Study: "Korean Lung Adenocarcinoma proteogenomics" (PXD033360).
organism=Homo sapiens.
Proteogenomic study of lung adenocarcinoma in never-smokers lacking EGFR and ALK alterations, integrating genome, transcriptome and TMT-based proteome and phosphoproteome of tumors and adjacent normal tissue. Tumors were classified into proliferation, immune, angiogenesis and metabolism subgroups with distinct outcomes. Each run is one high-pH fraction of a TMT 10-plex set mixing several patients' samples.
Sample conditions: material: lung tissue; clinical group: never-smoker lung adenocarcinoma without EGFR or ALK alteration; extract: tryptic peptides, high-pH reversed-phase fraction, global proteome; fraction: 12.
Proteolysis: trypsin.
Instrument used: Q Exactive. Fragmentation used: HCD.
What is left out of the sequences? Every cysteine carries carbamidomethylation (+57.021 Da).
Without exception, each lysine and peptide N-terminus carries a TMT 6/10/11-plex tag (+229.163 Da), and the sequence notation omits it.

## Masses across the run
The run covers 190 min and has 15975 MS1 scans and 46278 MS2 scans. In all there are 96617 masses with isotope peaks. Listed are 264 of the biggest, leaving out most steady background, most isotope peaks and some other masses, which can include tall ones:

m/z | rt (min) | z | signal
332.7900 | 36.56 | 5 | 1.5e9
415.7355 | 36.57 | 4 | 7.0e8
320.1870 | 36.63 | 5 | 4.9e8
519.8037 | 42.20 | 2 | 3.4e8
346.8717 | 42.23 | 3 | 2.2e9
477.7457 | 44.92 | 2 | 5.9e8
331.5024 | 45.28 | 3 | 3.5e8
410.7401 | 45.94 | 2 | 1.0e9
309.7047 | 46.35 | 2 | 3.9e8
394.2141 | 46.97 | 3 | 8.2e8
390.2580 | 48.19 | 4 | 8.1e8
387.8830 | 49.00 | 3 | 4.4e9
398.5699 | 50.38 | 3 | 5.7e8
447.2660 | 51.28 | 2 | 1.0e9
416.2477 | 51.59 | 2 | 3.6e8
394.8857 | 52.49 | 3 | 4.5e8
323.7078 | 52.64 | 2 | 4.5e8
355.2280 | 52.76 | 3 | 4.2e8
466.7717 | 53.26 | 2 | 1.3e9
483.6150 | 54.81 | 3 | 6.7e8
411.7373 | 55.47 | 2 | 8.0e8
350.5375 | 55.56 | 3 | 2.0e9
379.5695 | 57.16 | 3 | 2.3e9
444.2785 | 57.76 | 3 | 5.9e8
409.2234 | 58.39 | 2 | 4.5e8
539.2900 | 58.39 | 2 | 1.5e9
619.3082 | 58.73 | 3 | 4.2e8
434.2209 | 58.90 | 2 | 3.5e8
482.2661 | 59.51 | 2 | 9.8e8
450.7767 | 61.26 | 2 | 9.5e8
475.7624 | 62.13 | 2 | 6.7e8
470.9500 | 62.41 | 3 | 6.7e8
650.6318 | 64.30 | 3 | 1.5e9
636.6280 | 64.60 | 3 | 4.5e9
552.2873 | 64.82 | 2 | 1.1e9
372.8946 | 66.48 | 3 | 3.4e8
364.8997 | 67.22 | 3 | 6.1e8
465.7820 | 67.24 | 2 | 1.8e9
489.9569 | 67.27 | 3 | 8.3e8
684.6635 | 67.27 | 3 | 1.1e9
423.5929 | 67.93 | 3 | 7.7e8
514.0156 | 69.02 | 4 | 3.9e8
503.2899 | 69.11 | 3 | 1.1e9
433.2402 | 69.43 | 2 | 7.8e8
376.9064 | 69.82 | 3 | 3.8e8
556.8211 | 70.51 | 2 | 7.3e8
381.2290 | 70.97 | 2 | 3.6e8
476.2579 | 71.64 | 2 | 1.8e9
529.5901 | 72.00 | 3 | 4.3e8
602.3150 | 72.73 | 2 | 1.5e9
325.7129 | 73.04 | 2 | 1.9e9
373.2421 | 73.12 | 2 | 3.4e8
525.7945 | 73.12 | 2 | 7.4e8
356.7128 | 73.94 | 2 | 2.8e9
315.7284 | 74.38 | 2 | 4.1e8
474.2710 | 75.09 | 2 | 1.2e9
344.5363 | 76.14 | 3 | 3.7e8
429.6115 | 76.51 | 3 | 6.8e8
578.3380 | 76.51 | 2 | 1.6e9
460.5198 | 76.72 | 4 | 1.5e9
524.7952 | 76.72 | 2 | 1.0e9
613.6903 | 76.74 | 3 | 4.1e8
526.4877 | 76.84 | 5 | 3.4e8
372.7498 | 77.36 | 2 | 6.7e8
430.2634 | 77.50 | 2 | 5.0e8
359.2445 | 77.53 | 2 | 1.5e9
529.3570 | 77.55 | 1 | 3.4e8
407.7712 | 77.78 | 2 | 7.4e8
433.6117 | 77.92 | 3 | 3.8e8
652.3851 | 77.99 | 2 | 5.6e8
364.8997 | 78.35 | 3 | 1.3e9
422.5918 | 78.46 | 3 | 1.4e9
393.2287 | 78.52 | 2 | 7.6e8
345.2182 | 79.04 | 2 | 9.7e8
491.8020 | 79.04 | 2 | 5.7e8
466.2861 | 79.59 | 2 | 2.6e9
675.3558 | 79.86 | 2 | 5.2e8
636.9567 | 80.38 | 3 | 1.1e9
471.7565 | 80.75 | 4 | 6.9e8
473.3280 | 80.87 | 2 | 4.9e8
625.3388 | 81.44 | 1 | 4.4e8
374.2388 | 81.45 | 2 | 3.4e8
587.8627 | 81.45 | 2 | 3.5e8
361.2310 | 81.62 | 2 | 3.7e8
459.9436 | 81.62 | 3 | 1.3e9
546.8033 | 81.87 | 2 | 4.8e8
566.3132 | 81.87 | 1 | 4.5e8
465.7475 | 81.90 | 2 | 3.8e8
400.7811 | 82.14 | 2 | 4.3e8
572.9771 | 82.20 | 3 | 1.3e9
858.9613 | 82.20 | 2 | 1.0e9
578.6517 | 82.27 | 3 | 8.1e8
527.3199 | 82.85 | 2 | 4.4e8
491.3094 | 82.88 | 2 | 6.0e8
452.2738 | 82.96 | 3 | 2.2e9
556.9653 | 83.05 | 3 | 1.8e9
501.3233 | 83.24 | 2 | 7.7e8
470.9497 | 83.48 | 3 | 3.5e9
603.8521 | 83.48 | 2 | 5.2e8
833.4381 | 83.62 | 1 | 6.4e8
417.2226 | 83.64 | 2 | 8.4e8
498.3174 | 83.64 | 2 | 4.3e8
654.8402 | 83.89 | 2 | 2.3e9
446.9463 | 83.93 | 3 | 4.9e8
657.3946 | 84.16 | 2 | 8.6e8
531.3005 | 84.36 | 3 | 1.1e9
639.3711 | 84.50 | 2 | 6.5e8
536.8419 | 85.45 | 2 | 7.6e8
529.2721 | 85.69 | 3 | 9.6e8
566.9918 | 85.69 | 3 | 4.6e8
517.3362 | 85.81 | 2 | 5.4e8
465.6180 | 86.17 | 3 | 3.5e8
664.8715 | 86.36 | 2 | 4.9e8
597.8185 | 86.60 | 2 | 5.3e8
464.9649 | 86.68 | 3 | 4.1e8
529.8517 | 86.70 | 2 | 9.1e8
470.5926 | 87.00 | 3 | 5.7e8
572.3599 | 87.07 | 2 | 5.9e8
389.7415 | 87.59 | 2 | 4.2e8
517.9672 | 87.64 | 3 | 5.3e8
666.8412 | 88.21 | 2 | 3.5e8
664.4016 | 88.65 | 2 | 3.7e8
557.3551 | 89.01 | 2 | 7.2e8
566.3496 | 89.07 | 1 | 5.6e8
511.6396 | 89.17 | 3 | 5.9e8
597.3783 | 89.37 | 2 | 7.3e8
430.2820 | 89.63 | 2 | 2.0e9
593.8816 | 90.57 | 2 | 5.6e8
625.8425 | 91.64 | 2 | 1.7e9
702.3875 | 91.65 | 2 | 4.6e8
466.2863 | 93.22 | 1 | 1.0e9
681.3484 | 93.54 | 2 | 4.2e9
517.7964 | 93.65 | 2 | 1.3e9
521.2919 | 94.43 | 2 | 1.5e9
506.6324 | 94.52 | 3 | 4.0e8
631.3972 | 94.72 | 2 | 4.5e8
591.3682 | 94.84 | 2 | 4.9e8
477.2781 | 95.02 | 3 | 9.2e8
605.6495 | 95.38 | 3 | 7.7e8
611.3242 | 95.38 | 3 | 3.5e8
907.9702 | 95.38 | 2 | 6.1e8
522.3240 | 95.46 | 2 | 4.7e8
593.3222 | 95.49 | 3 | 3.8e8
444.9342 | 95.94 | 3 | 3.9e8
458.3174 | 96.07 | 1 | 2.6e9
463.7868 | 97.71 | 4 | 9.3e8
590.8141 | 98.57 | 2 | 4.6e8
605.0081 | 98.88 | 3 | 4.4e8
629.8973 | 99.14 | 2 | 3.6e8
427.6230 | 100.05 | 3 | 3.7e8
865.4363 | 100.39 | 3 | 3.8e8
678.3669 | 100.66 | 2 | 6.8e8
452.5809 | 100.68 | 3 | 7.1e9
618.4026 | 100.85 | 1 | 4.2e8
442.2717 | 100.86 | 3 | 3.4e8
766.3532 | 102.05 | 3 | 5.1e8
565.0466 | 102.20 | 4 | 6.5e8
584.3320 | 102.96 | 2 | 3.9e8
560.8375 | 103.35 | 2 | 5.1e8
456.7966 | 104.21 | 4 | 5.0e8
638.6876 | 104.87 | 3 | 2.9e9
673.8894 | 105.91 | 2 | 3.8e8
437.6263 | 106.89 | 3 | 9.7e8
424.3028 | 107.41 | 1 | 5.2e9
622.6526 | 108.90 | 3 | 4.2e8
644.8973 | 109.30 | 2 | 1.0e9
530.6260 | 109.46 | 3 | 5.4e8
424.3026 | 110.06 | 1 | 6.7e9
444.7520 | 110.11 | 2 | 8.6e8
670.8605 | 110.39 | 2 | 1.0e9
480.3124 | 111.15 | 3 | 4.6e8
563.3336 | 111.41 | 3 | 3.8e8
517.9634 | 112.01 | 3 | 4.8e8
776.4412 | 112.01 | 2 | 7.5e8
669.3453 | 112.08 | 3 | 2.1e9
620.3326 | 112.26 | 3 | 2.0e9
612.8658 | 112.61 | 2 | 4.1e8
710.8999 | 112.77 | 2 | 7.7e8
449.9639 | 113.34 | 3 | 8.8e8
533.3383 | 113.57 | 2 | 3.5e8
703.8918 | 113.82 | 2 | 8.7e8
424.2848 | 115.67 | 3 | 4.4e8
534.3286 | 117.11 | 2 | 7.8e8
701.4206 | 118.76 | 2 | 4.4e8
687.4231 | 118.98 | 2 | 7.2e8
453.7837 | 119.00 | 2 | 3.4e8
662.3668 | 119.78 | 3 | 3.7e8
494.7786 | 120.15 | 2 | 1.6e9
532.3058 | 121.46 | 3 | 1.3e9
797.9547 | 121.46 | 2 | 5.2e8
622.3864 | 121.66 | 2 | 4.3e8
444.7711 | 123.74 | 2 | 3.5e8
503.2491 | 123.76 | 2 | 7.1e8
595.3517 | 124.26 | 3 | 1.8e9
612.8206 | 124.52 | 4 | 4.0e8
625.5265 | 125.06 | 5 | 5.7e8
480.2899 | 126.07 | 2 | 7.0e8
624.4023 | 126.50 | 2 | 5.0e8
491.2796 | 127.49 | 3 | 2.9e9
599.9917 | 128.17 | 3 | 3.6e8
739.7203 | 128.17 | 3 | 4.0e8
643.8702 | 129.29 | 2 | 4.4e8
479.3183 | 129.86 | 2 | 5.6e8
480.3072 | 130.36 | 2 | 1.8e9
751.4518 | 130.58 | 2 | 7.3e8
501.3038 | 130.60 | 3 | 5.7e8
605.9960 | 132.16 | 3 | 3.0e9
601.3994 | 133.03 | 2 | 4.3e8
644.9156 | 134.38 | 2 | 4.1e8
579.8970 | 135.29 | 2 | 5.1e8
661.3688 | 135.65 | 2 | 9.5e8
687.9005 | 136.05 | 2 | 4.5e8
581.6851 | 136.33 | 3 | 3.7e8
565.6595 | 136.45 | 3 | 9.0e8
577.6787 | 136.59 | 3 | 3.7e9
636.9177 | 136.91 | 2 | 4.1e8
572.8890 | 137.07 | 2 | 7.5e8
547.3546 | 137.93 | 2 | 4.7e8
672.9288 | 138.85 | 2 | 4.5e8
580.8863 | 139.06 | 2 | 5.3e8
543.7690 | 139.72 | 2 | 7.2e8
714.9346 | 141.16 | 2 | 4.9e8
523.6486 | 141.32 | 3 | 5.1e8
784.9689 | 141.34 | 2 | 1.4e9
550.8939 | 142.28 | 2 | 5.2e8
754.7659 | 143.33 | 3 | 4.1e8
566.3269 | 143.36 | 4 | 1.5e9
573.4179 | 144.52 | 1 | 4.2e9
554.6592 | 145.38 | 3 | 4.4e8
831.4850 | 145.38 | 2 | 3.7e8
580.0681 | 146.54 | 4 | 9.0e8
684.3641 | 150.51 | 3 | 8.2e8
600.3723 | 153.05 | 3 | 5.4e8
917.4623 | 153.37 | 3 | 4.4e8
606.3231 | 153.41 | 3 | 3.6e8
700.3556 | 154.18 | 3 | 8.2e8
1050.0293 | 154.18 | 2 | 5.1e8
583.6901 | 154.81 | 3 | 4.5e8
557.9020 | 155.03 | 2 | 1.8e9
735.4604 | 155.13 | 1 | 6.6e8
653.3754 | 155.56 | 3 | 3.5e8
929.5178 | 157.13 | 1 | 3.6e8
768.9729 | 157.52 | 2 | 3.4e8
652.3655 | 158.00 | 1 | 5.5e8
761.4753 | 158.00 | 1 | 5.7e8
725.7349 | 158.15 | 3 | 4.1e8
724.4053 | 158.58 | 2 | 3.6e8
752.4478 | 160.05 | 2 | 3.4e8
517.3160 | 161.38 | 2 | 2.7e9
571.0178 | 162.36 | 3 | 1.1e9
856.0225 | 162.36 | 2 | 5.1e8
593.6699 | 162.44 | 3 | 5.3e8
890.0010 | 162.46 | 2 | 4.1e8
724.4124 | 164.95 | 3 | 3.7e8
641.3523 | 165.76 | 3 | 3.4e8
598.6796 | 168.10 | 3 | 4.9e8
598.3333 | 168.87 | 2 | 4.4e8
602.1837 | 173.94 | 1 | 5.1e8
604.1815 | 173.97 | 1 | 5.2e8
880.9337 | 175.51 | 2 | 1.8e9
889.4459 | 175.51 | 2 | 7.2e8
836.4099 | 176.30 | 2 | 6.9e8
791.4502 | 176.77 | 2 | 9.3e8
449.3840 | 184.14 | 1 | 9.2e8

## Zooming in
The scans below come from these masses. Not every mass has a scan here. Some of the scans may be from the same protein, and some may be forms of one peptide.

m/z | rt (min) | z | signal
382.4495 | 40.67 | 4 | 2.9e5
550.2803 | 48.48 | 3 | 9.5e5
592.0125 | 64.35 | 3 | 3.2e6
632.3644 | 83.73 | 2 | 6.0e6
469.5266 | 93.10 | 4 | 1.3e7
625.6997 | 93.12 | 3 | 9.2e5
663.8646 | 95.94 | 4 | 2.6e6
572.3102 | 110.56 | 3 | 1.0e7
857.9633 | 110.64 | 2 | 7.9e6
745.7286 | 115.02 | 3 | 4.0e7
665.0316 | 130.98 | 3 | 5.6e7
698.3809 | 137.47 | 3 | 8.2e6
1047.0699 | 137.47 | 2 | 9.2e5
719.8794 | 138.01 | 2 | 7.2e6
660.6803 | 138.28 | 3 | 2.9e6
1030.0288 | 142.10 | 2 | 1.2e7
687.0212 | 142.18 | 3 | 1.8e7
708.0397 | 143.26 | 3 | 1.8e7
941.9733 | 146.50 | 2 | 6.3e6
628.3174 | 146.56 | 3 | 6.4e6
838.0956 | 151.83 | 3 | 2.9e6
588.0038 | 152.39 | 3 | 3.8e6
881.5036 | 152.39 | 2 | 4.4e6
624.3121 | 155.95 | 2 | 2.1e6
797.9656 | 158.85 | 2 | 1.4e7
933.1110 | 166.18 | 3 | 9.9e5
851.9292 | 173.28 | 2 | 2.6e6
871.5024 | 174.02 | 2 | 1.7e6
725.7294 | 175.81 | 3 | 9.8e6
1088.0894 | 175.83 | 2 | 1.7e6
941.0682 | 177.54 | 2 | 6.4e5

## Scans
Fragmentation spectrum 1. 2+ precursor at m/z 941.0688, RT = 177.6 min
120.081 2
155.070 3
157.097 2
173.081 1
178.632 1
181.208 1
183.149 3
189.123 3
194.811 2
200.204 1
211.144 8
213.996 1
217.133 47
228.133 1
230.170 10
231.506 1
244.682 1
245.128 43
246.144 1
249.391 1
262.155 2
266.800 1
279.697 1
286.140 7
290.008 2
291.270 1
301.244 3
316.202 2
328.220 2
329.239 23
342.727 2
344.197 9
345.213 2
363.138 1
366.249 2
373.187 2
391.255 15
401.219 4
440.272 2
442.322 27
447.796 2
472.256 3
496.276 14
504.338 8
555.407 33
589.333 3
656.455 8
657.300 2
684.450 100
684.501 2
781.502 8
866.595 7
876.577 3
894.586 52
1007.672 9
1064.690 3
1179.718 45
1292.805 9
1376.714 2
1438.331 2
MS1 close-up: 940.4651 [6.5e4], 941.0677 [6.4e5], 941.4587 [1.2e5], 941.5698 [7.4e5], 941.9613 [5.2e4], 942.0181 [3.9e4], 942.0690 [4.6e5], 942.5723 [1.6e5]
ID: VILEPLIGDLPFVGAV [99%]
Protein: Extended synaptotagmin-1 (ESYT1, Q9BSJ8)
Assignments: [(684.45, "b4"), (894.59, "b6"), (217.13, "PF-CO internal"), (1179.72, "b9"), (245.13, "PF internal"), (555.41, "b3"), (442.32, "b2"), (329.24, "b1"), (496.28, "PLIGD internal"), (230.17, "tag ion"), (344.20, "PFV internal"), (1292.81, "b10"), (1007.67, "b7"), (656.46, "a4"), (781.50, "b5"), (211.14, "PL internal"), (286.14, "IGD internal"), (866.60, "a6"), (401.22, "PFVG internal"), (301.24, "a1"), (876.58, "b6-H2O"), (183.15, "PL-CO internal"), (1064.69, "b8"), (589.33, "y6"), (472.26, "PFVGA internal"), (189.12, "y2"), (345.21, "y4"), (157.10, "VG internal"), (120.08, "F immonium"), (246.14, "y3"), (228.13, "y3-H2O")]

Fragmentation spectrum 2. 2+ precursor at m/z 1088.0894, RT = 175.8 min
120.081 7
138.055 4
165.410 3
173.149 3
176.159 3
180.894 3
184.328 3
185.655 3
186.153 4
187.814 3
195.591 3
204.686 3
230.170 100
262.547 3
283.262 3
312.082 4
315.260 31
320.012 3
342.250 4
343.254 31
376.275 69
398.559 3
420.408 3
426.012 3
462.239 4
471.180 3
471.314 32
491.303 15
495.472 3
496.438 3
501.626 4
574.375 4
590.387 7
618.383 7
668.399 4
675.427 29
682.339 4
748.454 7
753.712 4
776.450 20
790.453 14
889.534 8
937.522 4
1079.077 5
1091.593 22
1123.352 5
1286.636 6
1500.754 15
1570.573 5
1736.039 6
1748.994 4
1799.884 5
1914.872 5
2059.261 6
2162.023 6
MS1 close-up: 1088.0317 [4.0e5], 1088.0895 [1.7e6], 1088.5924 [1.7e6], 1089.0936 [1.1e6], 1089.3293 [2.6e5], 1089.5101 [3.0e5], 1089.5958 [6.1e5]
ID: IQFGTLSDFFDALDK [98%]
Protein: Alpha-mannosidase 2 (MAN2A1, Q16706)
Assignments: [(230.17, "tag ion"), (376.28, "y1"), (471.31, "b2"), (315.26, "a1"), (343.25, "b1"), (675.43, "y4"), (1091.59, "b8"), (776.45, "b5"), (491.30, "y2"), (1500.75, "b11"), (790.45, "y5"), (889.53, "b6"), (618.38, "b3"), (748.45, "a5"), (590.39, "a3"), (120.08, "F immonium"), (1286.64, "y9"), (1799.88, "b14"), (1079.08, "prec-H2O^2+"), (937.52, "y6")]

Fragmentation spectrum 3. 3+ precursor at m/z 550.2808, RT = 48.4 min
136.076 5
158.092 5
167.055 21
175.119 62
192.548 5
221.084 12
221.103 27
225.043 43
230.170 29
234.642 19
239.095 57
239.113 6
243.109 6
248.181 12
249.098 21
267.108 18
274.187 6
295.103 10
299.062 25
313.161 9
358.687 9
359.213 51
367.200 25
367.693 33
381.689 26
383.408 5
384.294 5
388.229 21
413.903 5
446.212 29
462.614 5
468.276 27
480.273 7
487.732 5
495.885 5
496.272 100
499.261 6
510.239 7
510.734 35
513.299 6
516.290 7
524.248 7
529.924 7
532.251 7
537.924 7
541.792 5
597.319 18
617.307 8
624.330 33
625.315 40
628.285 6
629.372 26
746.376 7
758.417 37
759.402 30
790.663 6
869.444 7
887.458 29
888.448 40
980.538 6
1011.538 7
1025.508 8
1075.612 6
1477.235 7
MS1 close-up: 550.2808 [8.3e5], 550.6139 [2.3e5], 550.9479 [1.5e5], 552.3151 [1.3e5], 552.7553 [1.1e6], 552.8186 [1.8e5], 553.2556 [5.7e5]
ID: EHQ[Deamidated]HEEIQNVR [98%]
Protein: Atlastin-3 (ATL3, Q6DD88)
Assignments: [(496.27, "b2"), (175.12, "y1"), (359.21, "b1"), (625.32, "b3"), (758.42, "y6"), (510.73, "b6^2+"), (446.21, "b5^2+"), (230.17, "tag ion"), (887.46, "y7"), (468.28, "a2"), (629.37, "y5"), (381.69, "b4^2+"), (388.23, "y3"), (267.11, "HQ[Deamidated] internal"), (597.32, "a3"), (313.16, "b3^2+"), (516.29, "y4"), (869.44, "y7-H2O"), (243.11, "QN internal"), (239.11, "HQ[Deamidated]-CO internal"), (499.26, "y4-NH3"), (274.19, "y2"), (158.09, "y1-NH3")]

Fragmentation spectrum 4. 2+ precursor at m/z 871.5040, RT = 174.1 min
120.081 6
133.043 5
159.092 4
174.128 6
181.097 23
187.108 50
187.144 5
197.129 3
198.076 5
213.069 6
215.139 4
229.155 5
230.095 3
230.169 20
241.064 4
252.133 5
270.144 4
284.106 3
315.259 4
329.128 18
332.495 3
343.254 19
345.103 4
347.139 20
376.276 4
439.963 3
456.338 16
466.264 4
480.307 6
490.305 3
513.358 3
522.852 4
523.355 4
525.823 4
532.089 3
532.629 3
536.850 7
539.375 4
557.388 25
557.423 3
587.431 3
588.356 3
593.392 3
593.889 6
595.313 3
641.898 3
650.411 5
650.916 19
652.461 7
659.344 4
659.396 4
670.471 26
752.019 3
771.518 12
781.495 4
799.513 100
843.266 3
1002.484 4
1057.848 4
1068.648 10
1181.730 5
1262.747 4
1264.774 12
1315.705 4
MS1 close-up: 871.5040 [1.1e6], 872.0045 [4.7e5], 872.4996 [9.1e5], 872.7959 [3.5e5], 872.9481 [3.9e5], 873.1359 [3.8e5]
ID: ILTLEPTALTICPA [99%]
Protein: Butyrophilin subfamily 3 member A1 (BTN3A1, O00481)
Assignments: [(799.51, "b5"), (187.11, "y2"), (670.47, "b4"), (557.39, "b3"), (230.17, "tag ion"), (347.14, "y3"), (343.25, "b1"), (329.13, "y3-H2O"), (456.34, "b2"), (771.52, "a5"), (1264.77, "b10-H2O"), (1068.65, "b8"), (652.46, "b4-H2O"), (133.04, "C(cam) immonium"), (187.14, "LT-CO internal"), (1181.73, "b9"), (252.13, "PTA-H2O internal"), (215.14, "LT internal"), (781.50, "b5-H2O"), (315.26, "a1"), (270.14, "PTA internal"), (539.38, "b3-H2O"), (197.13, "LT-H2O internal")]

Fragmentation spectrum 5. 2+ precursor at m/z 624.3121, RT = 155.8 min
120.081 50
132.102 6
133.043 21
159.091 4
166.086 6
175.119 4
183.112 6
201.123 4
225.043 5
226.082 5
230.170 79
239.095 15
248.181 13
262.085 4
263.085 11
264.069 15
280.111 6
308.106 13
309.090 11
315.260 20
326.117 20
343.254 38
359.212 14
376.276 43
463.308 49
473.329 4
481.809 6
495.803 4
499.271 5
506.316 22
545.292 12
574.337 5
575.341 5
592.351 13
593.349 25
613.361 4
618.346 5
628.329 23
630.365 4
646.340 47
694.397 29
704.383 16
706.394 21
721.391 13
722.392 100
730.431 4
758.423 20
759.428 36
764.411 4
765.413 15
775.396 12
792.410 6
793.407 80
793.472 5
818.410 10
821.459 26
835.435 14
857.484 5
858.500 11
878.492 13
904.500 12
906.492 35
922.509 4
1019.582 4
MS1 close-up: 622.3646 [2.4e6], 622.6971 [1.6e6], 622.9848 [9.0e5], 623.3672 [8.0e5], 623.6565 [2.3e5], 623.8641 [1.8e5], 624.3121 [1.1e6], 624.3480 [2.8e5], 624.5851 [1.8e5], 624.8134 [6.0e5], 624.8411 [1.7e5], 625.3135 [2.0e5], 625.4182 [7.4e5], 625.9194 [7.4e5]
ID: IYSEVTCF [99%]
Protein: Alpha-mannosidase 2 (MAN2A1, Q16706)
Assignments: [(722.39, "b4"), (230.17, "tag ion"), (120.08, "F immonium"), (343.25, "b1"), (694.40, "a4"), (821.46, "b5"), (593.35, "b3"), (506.32, "b2"), (133.04, "C(cam) immonium"), (315.26, "a1"), (326.12, "y2"), (704.38, "b4-H2O"), (308.11, "y2-H2O"), (904.50, "b6-H2O"), (166.09, "y1"), (575.34, "b3-H2O"), (922.51, "b6")]

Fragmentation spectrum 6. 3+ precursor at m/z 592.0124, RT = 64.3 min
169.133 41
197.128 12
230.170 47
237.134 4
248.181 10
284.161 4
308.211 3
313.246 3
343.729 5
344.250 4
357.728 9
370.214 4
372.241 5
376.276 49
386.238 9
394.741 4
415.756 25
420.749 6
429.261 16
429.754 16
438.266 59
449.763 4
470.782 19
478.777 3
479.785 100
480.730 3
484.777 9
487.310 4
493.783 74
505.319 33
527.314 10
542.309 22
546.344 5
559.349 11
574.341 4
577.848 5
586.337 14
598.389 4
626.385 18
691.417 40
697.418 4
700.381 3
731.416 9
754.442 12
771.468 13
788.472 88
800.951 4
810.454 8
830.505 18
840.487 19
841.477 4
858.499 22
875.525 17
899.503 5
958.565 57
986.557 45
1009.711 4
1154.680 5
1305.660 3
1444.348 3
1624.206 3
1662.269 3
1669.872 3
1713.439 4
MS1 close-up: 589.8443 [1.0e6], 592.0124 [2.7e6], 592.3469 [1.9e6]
ID: RTGVAGSQPVSEK [99%]
Protein: Vesicle transport protein USE1 (USE1, Q9NZ43)
Assignments: [(788.47, "y5"), (493.78, "b8^2+"), (958.57, "a8"), (376.28, "y1"), (230.17, "tag ion"), (986.56, "b8"), (169.13, "PV-CO internal"), (691.42, "y4"), (505.32, "y2"), (542.31, "b9^2+"), (858.50, "b7"), (840.49, "b7-H2O"), (830.51, "a7"), (626.39, "b4-NH3"), (429.75, "b7^2+"), (586.34, "prec-NH3^3+"), (771.47, "b6"), (754.44, "b6-NH3"), (197.13, "PV internal"), (527.31, "b3-NH3"), (386.24, "b6^2+"), (484.78, "b8-H2O^2+"), (357.73, "b5^2+"), (420.75, "b7-H2O^2+"), (899.50, "y6-NH3"), (487.31, "y2-H2O"), (449.76, "y6-H2O^2+"), (394.74, "y5^2+"), (697.42, "b5-NH3"), (574.34, "y3-H2O"), (284.16, "PVS internal"), (841.48, "b7-NH3")]

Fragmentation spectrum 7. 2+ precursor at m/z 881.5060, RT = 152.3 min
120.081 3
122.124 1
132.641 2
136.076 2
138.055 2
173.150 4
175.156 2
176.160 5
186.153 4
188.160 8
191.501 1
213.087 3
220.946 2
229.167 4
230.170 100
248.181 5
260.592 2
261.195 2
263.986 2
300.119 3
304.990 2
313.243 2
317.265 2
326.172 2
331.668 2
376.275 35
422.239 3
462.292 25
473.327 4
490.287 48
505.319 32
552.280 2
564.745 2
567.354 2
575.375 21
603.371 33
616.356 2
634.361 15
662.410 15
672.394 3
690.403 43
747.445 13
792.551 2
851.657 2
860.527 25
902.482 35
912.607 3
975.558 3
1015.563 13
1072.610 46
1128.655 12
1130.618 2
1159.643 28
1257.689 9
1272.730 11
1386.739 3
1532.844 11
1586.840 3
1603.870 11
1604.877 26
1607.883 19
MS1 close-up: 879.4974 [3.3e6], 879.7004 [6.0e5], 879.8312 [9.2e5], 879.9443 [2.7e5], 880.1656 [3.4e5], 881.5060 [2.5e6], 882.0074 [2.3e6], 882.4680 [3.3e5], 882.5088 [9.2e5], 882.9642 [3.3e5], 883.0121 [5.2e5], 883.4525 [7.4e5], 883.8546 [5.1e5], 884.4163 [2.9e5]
ID: PYLSPDILEEK [99%]
Protein: Atlastin-3 (ATL3, Q6DD88)
Assignments: [(230.17, "tag ion"), (490.29, "b2"), (1072.61, "y7"), (690.40, "b4"), (902.48, "b6"), (376.28, "y1"), (603.37, "b3"), (505.32, "y2"), (1159.64, "y8"), (860.53, "y5"), (462.29, "a2"), (575.38, "a3"), (634.36, "y3"), (662.41, "a4"), (747.45, "y4"), (1015.56, "b7"), (1128.66, "b8"), (1272.73, "y9"), (1257.69, "b9"), (1386.74, "b10"), (975.56, "y6"), (300.12, "SPD internal"), (672.39, "b4-H2O"), (213.09, "PD internal"), (136.08, "Y immonium"), (616.36, "y3-H2O"), (326.17, "PDI internal")]

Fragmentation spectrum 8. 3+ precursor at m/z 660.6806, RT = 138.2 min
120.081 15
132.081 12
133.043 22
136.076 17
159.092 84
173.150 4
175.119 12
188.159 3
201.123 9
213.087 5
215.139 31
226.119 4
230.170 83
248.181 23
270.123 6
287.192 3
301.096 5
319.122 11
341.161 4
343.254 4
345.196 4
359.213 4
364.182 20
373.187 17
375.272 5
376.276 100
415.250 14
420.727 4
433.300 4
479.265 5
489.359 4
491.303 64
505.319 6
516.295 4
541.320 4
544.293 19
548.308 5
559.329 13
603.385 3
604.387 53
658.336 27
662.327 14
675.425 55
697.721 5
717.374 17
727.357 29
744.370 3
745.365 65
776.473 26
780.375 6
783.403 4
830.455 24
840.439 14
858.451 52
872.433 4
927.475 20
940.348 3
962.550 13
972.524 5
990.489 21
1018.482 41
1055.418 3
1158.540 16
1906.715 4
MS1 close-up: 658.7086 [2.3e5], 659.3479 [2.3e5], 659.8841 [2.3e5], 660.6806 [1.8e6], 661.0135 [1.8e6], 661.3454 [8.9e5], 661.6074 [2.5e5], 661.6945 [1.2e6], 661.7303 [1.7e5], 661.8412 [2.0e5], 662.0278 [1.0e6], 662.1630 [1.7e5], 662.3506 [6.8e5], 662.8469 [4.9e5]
ID: GQENSLCWTALDK [99%]
Protein: 5'-3' exoribonuclease 1 (XRN1, Q8IZH2)
Assignments: [(376.28, "y1"), (159.09, "W immonium"), (230.17, "tag ion"), (745.37, "b5"), (491.30, "y2"), (675.43, "y4"), (604.39, "y3"), (858.45, "b6"), (1018.48, "b7"), (727.36, "b5-H2O"), (658.34, "b4"), (776.47, "y5"), (830.46, "a6"), (133.04, "C(cam) immonium"), (990.49, "a7"), (544.29, "b3"), (717.37, "a5"), (415.25, "b2"), (840.44, "b6-H2O"), (962.55, "y6"), (201.12, "SL internal"), (516.30, "a3"), (783.40, "y11^2+"), (287.19, "b1")]

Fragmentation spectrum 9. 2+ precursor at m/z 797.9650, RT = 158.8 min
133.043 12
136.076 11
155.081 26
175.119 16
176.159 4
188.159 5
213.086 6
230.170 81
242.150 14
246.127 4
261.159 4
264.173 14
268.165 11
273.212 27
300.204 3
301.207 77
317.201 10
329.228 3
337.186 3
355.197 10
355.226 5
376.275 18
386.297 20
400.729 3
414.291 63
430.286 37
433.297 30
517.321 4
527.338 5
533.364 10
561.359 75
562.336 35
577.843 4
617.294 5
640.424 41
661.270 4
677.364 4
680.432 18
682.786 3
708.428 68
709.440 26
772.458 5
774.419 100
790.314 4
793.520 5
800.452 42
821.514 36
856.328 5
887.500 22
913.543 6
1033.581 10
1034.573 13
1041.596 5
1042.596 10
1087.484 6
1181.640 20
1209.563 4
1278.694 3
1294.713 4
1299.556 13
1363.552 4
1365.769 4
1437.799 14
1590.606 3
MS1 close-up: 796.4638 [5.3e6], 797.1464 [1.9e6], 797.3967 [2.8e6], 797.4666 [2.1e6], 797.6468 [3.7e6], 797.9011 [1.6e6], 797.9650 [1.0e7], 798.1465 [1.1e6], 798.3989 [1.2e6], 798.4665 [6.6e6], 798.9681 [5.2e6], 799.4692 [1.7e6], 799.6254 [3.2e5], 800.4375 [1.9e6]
ID: unidentified

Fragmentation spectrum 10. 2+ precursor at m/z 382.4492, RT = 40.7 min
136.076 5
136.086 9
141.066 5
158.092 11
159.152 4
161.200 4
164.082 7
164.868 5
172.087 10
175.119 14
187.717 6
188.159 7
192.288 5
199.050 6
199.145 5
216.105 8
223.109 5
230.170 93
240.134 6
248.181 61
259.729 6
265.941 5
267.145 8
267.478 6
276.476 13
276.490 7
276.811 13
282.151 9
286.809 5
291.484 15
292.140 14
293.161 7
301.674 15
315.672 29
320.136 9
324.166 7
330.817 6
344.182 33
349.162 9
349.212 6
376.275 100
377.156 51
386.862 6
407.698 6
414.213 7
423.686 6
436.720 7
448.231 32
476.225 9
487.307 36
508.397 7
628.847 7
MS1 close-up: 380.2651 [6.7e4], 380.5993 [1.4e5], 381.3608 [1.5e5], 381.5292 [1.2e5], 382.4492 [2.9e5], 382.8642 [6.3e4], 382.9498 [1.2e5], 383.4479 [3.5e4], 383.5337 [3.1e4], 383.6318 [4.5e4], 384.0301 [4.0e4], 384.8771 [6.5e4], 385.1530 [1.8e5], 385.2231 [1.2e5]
ID: unidentified

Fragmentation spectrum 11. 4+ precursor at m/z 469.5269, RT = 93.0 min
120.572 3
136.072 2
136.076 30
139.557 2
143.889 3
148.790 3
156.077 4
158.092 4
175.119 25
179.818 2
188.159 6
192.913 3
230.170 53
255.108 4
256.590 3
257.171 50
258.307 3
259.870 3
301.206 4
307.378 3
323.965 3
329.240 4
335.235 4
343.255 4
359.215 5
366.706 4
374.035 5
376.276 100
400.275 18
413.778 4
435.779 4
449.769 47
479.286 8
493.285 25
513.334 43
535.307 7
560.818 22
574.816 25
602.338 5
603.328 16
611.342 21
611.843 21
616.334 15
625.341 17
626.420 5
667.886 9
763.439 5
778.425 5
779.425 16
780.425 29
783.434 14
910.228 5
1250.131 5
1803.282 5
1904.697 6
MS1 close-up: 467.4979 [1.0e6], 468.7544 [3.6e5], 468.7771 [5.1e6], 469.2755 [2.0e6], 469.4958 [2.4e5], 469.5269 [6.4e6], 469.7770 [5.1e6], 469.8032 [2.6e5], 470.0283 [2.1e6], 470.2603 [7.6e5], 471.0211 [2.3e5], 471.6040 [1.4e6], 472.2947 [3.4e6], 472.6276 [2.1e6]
ID: VALRNDSYTLHK [99%]
Protein: 26S proteasome regulatory subunit 8 (PSMC5, P62195)
Assignments: [(376.28, "y1"), (230.17, "tag ion"), (257.17, "y2^2+"), (449.77, "b6^2+"), (513.33, "y2"), (136.08, "Y immonium"), (493.29, "b7^2+"), (574.82, "b8^2+"), (400.28, "b2"), (625.34, "b9^2+"), (616.33, "b9-H2O^2+"), (626.42, "y3"), (335.24, "b4^2+"), (329.24, "b1")]

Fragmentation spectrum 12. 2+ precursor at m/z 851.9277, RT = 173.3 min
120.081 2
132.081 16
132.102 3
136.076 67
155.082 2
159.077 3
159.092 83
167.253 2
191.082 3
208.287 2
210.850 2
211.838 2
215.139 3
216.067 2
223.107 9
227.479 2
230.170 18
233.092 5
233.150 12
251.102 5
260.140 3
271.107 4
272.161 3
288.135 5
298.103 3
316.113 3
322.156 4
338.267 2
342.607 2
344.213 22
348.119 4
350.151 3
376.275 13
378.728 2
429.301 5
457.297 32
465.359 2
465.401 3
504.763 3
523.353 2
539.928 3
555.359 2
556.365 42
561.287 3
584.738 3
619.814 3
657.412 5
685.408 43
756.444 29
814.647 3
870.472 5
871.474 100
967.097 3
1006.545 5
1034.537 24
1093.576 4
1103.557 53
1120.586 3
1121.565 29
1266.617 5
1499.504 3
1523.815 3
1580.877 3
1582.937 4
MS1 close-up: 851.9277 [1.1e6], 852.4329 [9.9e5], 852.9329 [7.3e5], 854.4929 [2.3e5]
ID: NLVEADYSYWTL [99%]
Protein: Procollagen galactosyltransferase 1 (COLGALT1, Q8NBJ5) (or a close relative)
Assignments: [(871.47, "b6"), (159.09, "W immonium"), (136.08, "Y immonium"), (1103.56, "b8-H2O"), (685.41, "b4"), (556.37, "b3"), (457.30, "b2"), (756.44, "b5"), (1121.57, "b8"), (1034.54, "b7"), (344.21, "b1"), (230.17, "tag ion"), (233.15, "y2"), (223.11, "YS-CO internal"), (657.41, "a4"), (1266.62, "b9-H2O"), (1006.55, "a7"), (288.14, "WT internal"), (429.30, "a2"), (233.09, "YS-H2O internal"), (251.10, "YS internal"), (1093.58, "a8"), (322.16, "YW-CO internal"), (215.14, "y2-H2O"), (316.11, "EAD internal"), (350.15, "YW internal"), (132.10, "y1"), (260.14, "WT-CO internal"), (298.10, "EAD-H2O internal")]

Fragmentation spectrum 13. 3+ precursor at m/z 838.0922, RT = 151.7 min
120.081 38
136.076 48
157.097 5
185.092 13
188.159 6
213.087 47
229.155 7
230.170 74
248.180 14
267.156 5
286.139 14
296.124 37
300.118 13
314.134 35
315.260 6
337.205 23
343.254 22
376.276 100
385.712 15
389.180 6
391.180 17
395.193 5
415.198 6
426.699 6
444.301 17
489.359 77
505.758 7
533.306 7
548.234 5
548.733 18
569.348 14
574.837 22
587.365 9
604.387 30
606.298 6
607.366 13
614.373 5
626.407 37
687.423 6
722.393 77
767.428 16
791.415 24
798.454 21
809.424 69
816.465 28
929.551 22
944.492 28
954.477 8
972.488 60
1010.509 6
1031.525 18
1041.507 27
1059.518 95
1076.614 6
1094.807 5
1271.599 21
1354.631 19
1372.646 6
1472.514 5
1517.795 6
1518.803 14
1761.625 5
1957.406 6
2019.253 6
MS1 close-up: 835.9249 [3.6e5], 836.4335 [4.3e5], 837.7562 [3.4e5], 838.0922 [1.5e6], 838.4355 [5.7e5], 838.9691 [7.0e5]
ID: LTYDSYSPDTFLEM[Oxidation]DLK [99%]
Protein: Alpha-mannosidase 2 (MAN2A1, Q16706)
Assignments: [(376.28, "y1"), (1059.52, "b7"), (722.39, "b4"), (489.36, "y2"), (230.17, "tag ion"), (809.42, "b5"), (972.49, "b6"), (136.08, "Y immonium"), (213.09, "PD internal"), (120.08, "F immonium"), (296.12, "PDT-H2O internal"), (314.13, "PDT internal"), (604.39, "y3"), (816.47, "y5-CH4SO"), (944.49, "a6"), (1041.51, "b7-H2O"), (791.42, "b5-H2O"), (343.25, "b1"), (929.55, "y6-CH4SO"), (1271.60, "b9"), (1354.63, "b10-H2O"), (1031.53, "a7"), (444.30, "b2"), (185.09, "SP internal"), (607.37, "b3"), (300.12, "SPD internal"), (587.37, "y3-NH3"), (954.48, "b6-H2O"), (1076.61, "y7-CH4SO"), (687.42, "y4-CH4SO"), (1372.65, "b10"), (315.26, "a1"), (157.10, "SP-CO internal")]

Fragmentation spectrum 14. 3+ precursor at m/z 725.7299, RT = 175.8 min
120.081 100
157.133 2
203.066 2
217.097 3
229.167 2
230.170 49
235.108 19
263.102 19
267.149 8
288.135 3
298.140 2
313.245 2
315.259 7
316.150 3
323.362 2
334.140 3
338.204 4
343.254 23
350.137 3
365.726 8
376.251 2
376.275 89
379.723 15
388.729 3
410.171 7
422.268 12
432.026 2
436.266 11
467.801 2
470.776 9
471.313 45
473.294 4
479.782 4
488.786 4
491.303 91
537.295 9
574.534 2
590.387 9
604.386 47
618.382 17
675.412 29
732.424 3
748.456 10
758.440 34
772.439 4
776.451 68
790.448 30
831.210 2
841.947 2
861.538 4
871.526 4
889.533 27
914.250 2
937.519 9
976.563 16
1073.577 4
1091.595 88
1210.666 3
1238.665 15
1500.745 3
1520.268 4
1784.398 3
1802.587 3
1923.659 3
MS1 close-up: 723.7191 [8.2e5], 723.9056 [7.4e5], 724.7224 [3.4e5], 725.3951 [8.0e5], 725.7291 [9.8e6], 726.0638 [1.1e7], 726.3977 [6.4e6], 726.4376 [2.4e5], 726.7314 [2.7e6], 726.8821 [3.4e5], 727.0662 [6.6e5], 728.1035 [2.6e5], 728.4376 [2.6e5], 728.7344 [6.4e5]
Same neutral mass as scan 2, at another charge and at about the same time. Shared peaks include that scan's b5, b6, b8, b11, y1, y2, y5 and y6.
ID: IQFGTLSDFFDALDK [99%]
Protein: Alpha-mannosidase 2 (MAN2A1, Q16706)
Assignments: [(120.08, "F immonium"), (491.30, "y2"), (376.28, "y1"), (1091.60, "b8"), (776.45, "b5"), (230.17, "tag ion"), (604.39, "y3"), (471.31, "b2"), (758.44, "b5-H2O"), (790.45, "y5"), (889.53, "b6"), (343.25, "b1"), (235.11, "DF-CO internal"), (263.10, "DF internal"), (618.38, "b3"), (976.56, "b7"), (1238.67, "b9"), (748.46, "a5"), (937.52, "y6"), (590.39, "a3"), (410.17, "DFF internal"), (315.26, "a1"), (1073.58, "b8-H2O"), (861.54, "a6"), (473.29, "y2-H2O"), (772.44, "y5-H2O"), (871.53, "b6-H2O"), (350.14, "SDF internal"), (1210.67, "a9"), (1500.75, "b11"), (334.14, "FDA internal"), (316.15, "LSD internal"), (203.07, "SD internal"), (298.14, "LSD-H2O internal")]

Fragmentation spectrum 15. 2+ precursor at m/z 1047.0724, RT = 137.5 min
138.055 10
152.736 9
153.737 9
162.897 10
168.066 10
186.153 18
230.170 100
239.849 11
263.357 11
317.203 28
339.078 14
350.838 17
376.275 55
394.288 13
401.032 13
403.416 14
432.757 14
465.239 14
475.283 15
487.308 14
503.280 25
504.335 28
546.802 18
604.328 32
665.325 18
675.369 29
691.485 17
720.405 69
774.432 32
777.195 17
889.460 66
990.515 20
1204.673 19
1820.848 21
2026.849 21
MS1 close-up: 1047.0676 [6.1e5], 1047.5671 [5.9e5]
ID: SWTAVDTAAQISEQK [99%]
Protein: HLA class I histocompatibility antigen, alpha chain E (HLA-E, P13747)
Assignments: [(230.17, "tag ion"), (720.41, "y4"), (889.46, "b6"), (376.28, "y1"), (774.43, "b5"), (604.33, "b3"), (675.37, "b4"), (504.34, "y2"), (317.20, "b1"), (503.28, "b2"), (990.52, "b7"), (1204.67, "y9"), (475.28, "a2"), (487.31, "y2-NH3")]

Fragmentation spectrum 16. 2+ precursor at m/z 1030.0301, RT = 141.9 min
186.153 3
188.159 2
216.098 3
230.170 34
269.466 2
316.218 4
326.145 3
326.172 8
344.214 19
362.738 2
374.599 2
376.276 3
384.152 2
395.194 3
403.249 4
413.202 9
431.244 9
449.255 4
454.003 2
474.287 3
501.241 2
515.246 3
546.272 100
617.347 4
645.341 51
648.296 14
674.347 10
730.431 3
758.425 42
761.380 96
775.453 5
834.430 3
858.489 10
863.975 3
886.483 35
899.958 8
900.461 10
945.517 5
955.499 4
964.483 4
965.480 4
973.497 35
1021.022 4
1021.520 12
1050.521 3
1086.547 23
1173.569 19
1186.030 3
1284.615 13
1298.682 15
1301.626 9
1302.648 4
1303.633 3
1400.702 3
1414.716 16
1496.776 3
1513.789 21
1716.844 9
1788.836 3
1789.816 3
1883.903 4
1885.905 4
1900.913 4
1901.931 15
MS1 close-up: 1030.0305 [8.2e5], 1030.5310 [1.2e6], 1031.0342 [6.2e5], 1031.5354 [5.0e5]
ID: NSDVLQSPLDSAARDEL [99%]
Protein: Procollagen galactosyltransferase 1 (COLGALT1, Q8NBJ5)
Assignments: [(546.27, "b3"), (761.38, "y7"), (645.34, "b4"), (758.43, "b5"), (886.48, "b6"), (230.17, "tag ion"), (1086.55, "y10"), (1513.79, "y14"), (1173.57, "y11"), (344.21, "b1"), (1414.72, "y13"), (1298.68, "b10"), (1284.62, "y12-NH3"), (1021.52, "prec-NH3^2+"), (900.46, "b15^2+ isotope"), (858.49, "a6"), (674.35, "y6"), (1301.63, "y12"), (431.24, "b2"), (413.20, "SPLD internal"), (326.17, "PLD internal"), (899.96, "b15^2+"), (316.22, "a1"), (964.48, "b16^2+"), (617.35, "a4"), (403.25, "a2"), (1021.02, "prec-H2O^2+"), (955.50, "b7-H2O"), (515.25, "y4-NH3"), (730.43, "a5"), (216.10, "QS internal")]

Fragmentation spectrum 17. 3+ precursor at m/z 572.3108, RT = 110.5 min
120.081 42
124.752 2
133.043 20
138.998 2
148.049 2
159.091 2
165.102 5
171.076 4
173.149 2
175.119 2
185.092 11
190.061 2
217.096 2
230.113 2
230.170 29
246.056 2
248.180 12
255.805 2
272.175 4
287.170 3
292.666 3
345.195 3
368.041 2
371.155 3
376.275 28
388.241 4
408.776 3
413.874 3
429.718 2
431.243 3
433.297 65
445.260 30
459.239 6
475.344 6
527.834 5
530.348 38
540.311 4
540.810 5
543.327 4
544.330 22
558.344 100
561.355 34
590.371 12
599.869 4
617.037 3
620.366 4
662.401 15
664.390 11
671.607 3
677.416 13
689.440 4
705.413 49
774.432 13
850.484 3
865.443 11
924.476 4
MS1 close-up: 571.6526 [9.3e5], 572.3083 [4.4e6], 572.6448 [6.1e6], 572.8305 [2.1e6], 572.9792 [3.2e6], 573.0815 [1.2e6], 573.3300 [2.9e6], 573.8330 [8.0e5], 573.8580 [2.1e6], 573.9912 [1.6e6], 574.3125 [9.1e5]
ID: GTGLFCSTTQGK [99%]
Protein: Alpha-mannosidase 2 (MAN2A1, Q16706)
Assignments: [(558.34, "b4"), (433.30, "y2"), (705.41, "b5"), (120.08, "F immonium"), (530.35, "a4"), (561.36, "y3"), (445.26, "b3"), (230.17, "tag ion"), (376.28, "y1"), (544.33, "y3-NH3"), (133.04, "C(cam) immonium"), (662.40, "y4"), (677.42, "a5"), (865.44, "b6"), (388.24, "b2"), (850.48, "y6"), (230.11, "TQ internal")]

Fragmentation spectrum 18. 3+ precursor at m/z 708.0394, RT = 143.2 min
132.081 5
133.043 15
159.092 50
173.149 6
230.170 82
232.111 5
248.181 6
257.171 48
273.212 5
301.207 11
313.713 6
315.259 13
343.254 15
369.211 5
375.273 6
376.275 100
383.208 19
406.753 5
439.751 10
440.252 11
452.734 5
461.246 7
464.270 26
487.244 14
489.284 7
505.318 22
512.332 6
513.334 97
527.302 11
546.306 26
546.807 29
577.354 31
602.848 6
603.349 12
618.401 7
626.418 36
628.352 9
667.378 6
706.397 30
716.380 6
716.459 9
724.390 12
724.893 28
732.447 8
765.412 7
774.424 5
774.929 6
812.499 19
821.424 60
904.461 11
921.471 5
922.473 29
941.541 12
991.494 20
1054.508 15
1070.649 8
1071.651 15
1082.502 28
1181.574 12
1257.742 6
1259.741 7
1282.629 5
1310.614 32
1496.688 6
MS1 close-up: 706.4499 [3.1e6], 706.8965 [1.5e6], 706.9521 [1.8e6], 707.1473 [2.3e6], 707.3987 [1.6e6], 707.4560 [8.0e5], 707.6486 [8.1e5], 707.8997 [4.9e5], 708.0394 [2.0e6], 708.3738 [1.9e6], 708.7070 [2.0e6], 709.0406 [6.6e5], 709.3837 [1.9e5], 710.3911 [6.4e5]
ID: AYLEDTCVEWLHK [99%]
Protein: HLA class I histocompatibility antigen, alpha chain E (HLA-E, P13747)
Assignments: [(376.28, "y1"), (513.33, "y2"), (230.17, "tag ion"), (821.42, "b5"), (159.09, "W immonium"), (257.17, "y2^2+"), (626.42, "y3"), (1310.61, "b9"), (577.35, "b3"), (706.40, "b4"), (922.47, "b6"), (1082.50, "b7"), (464.27, "b2"), (812.50, "y4"), (1054.51, "a7"), (133.04, "C(cam) immonium"), (941.54, "y5"), (1181.57, "b8"), (301.21, "b1"), (904.46, "b6-H2O"), (313.71, "y3^2+"), (1496.69, "b10"), (273.21, "a1"), (406.75, "y4^2+")]

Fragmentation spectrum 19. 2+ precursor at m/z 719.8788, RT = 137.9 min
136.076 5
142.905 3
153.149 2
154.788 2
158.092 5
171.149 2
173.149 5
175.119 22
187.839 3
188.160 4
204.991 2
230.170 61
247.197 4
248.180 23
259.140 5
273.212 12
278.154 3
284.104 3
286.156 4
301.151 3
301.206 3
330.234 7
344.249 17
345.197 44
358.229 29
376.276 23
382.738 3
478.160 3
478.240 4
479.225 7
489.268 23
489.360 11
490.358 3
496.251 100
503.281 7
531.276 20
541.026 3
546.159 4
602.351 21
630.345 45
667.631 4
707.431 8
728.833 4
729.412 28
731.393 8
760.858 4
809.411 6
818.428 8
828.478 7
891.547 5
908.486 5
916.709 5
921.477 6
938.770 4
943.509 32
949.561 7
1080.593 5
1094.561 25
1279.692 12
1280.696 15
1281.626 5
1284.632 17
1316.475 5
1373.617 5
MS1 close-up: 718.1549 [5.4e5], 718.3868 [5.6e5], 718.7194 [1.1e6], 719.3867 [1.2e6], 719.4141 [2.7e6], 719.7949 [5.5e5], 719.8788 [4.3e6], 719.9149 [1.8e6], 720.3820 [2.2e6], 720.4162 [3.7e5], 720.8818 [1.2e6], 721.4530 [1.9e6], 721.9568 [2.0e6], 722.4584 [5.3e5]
ID: DWVVVDYGTR [99%]
Protein: Alpha-mannosidase 2 (MAN2A1, Q16706)
Assignments: [(496.25, "y4"), (230.17, "tag ion"), (630.35, "b3"), (345.20, "b1"), (943.51, "b6"), (729.41, "b4"), (1094.56, "y9"), (175.12, "y1"), (602.35, "a3"), (531.28, "b2"), (479.23, "y4-NH3"), (828.48, "b5"), (503.28, "a2"), (809.41, "y7"), (158.09, "y1-NH3"), (908.49, "y8"), (136.08, "Y immonium"), (259.14, "y2-NH3"), (478.24, "y4-H2O"), (286.16, "WV internal")]

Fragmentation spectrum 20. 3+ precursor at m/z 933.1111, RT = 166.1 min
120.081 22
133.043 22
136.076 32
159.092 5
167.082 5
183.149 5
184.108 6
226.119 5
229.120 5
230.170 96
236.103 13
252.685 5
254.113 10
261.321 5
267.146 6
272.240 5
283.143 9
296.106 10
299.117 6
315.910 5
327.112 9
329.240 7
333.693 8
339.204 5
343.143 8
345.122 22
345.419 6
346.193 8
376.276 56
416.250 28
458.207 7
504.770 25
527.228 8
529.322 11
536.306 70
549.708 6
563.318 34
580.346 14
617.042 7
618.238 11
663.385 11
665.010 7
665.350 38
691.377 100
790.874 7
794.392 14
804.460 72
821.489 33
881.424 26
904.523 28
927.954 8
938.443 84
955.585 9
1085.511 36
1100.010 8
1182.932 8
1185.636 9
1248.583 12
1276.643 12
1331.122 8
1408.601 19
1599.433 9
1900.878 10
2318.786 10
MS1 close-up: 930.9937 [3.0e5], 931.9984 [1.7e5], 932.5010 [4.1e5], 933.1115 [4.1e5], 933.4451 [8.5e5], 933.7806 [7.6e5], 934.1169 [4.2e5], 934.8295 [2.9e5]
ID: WFQLQPSCLCYFGSEECK [99%]
Protein: Differentially expressed in FDCP 6 homolog (DEF6, Q9H4E7)
Assignments: [(691.38, "b3"), (230.17, "tag ion"), (938.44, "y6"), (804.46, "b4"), (536.31, "y2"), (376.28, "y1"), (665.35, "y3"), (1085.51, "y7"), (563.32, "b2"), (136.08, "Y immonium"), (416.25, "b1"), (881.42, "y5"), (133.04, "C(cam) immonium"), (345.12, "PSC internal"), (120.08, "F immonium"), (1408.60, "y9"), (794.39, "y4"), (1276.64, "b8"), (1248.58, "y8"), (618.24, "PSCLC internal"), (663.39, "a3"), (327.11, "PSC-H2O internal"), (458.21, "PSCL internal"), (226.12, "QP internal"), (339.20, "LQP internal"), (159.09, "W immonium")]

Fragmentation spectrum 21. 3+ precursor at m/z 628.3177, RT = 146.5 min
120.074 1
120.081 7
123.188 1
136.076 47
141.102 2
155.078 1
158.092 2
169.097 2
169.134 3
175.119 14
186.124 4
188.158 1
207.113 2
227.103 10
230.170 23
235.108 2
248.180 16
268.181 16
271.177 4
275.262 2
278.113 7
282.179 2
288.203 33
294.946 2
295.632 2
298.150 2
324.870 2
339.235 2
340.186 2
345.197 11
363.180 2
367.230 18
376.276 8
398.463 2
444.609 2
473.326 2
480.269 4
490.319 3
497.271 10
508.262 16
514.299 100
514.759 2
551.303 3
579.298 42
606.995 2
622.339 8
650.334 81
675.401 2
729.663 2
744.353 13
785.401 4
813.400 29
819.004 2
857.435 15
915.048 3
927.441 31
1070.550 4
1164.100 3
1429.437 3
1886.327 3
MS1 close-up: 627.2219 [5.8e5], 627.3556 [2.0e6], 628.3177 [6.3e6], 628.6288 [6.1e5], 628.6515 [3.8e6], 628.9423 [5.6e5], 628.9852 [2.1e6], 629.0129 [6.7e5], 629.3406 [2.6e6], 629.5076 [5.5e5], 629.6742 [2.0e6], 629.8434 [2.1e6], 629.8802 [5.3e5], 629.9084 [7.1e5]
ID: DYAAYNVLDDPELR [99%]
Protein: Glutaredoxin-related protein 5, mitochondrial (GLRX5, Q86SX6)
Assignments: [(514.30, "y4"), (650.33, "b4"), (136.08, "Y immonium"), (579.30, "b3"), (288.20, "y2"), (927.44, "b6"), (813.40, "b5"), (230.17, "tag ion"), (508.26, "b2"), (857.44, "y7"), (175.12, "y1"), (744.35, "y6"), (345.20, "b1"), (227.10, "PE internal"), (497.27, "y4-NH3"), (622.34, "a4"), (278.11, "YN internal"), (271.18, "y2-NH3"), (785.40, "a5"), (1070.55, "y9"), (480.27, "a2"), (551.30, "a3"), (207.11, "YA-CO internal"), (235.11, "YA internal"), (340.19, "PEL internal"), (158.09, "y1-NH3")]

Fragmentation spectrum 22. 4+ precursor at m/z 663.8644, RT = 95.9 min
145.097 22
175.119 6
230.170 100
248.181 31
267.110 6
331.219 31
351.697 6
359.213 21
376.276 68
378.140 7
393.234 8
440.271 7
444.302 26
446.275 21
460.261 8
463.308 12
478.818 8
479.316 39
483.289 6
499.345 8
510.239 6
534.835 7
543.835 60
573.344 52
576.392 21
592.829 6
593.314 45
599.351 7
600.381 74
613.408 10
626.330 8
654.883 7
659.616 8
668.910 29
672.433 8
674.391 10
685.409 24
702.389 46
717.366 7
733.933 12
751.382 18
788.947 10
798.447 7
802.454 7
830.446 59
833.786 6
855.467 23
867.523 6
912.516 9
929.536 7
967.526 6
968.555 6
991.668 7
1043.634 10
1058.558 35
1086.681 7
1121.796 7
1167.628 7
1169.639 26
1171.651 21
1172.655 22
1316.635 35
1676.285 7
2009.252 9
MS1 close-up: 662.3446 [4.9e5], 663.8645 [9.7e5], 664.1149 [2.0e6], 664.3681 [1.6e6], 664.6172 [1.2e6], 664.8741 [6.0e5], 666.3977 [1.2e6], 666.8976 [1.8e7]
ID: TIEEQLDEEHLESHKK [99%]
Protein: PALM2-AKAP2 fusion protein (PALM2AKAP2, Q9Y2D5)
Assignments: [(230.17, "tag ion"), (600.38, "y6^2+"), (376.28, "y1"), (543.84, "y5^2+"), (830.45, "b5"), (573.34, "b3"), (702.39, "b4"), (479.32, "y4^2+"), (1316.64, "b9"), (1058.56, "b7"), (331.22, "b1"), (668.91, "y7^2+"), (444.30, "b2"), (855.47, "y10^2+"), (446.28, "y7^3+"), (788.95, "y9-H2O^2+"), (674.39, "a4"), (659.62, "prec-NH3^4+"), (534.84, "y5-H2O^2+"), (802.45, "a5"), (967.53, "y12-NH3^2+"), (267.11, "EH internal")]

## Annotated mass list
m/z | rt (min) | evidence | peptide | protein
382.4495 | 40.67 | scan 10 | unknown | -
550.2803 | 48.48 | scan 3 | EHQ[Deamidated]HEEIQNVR | ATL3
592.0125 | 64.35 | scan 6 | RTGVAGSQPVSEK | USE1
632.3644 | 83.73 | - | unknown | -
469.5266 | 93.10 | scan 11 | VALRNDSYTLHK | PSMC5
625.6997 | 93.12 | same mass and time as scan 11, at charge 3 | VALRNDSYTLHK | PSMC5
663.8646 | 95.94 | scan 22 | TIEEQLDEEHLESHKK | PALM2AKAP2
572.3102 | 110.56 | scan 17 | GTGLFCSTTQGK | MAN2A1
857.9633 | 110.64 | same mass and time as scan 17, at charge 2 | GTGLFCSTTQGK | MAN2A1
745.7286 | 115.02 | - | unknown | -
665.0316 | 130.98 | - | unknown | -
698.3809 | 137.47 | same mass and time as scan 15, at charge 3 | SWTAVDTAAQISEQK | HLA-E
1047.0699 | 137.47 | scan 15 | SWTAVDTAAQISEQK | HLA-E
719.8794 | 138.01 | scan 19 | DWVVVDYGTR | MAN2A1
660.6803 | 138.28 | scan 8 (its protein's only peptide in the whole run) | GQENSLCWTALDK | XRN1 (rests on one peptide)
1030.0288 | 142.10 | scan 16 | NSDVLQSPLDSAARDEL | COLGALT1
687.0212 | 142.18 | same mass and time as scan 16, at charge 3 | NSDVLQSPLDSAARDEL | COLGALT1
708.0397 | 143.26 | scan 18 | AYLEDTCVEWLHK | HLA-E
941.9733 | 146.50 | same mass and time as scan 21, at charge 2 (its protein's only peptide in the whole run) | DYAAYNVLDDPELR | GLRX5 (rests on one peptide)
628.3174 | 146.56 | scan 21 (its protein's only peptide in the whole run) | DYAAYNVLDDPELR | GLRX5 (rests on one peptide)
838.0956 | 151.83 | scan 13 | LTYDSYSPDTFLEM[Oxidation]DLK | MAN2A1
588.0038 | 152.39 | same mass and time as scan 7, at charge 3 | PYLSPDILEEK | ATL3
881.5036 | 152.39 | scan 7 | PYLSPDILEEK | ATL3
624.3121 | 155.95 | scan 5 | IYSEVTCF | MAN2A1
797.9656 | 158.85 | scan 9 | unknown | -
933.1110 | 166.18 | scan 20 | WFQLQPSCLCYFGSEECK | DEF6
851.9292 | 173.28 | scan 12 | NLVEADYSYWTL | COLGALT1 (or a close relative)
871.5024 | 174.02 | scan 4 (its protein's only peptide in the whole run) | ILTLEPTALTICPA | BTN3A1 (rests on one peptide)
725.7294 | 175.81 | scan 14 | IQFGTLSDFFDALDK | MAN2A1
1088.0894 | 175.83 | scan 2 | IQFGTLSDFFDALDK | MAN2A1
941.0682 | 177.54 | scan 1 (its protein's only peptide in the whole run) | VILEPLIGDLPFVGAV | ESYT1 (rests on one peptide)

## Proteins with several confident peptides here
- Scans 2, 5, 13, 14, 17 and 19: 5 peptides of Alpha-mannosidase 2 (MAN2A1, Q16706). These scans cover residues 459-473, 578-587, 612-628, 834-841 and 1083-1094 of its 1144 residues.
- Scans 3 and 7: 2 peptides of Atlastin-3 (ATL3, Q6DD88). These scans cover residues 240-250 and 376-386 of its 541 residues.
- Scans 12 and 16: 2 peptides of Procollagen galactosyltransferase 1 (COLGALT1, Q8NBJ5). These scans cover residues 486-497 and 606-622 of its 622 residues. 1 of the peptides could also come from a close relative.
- Scans 15 and 18: 2 peptides of HLA class I histocompatibility antigen, alpha chain E (HLA-E, P13747). These scans cover residues 153-167 and 179-191 of its 358 residues.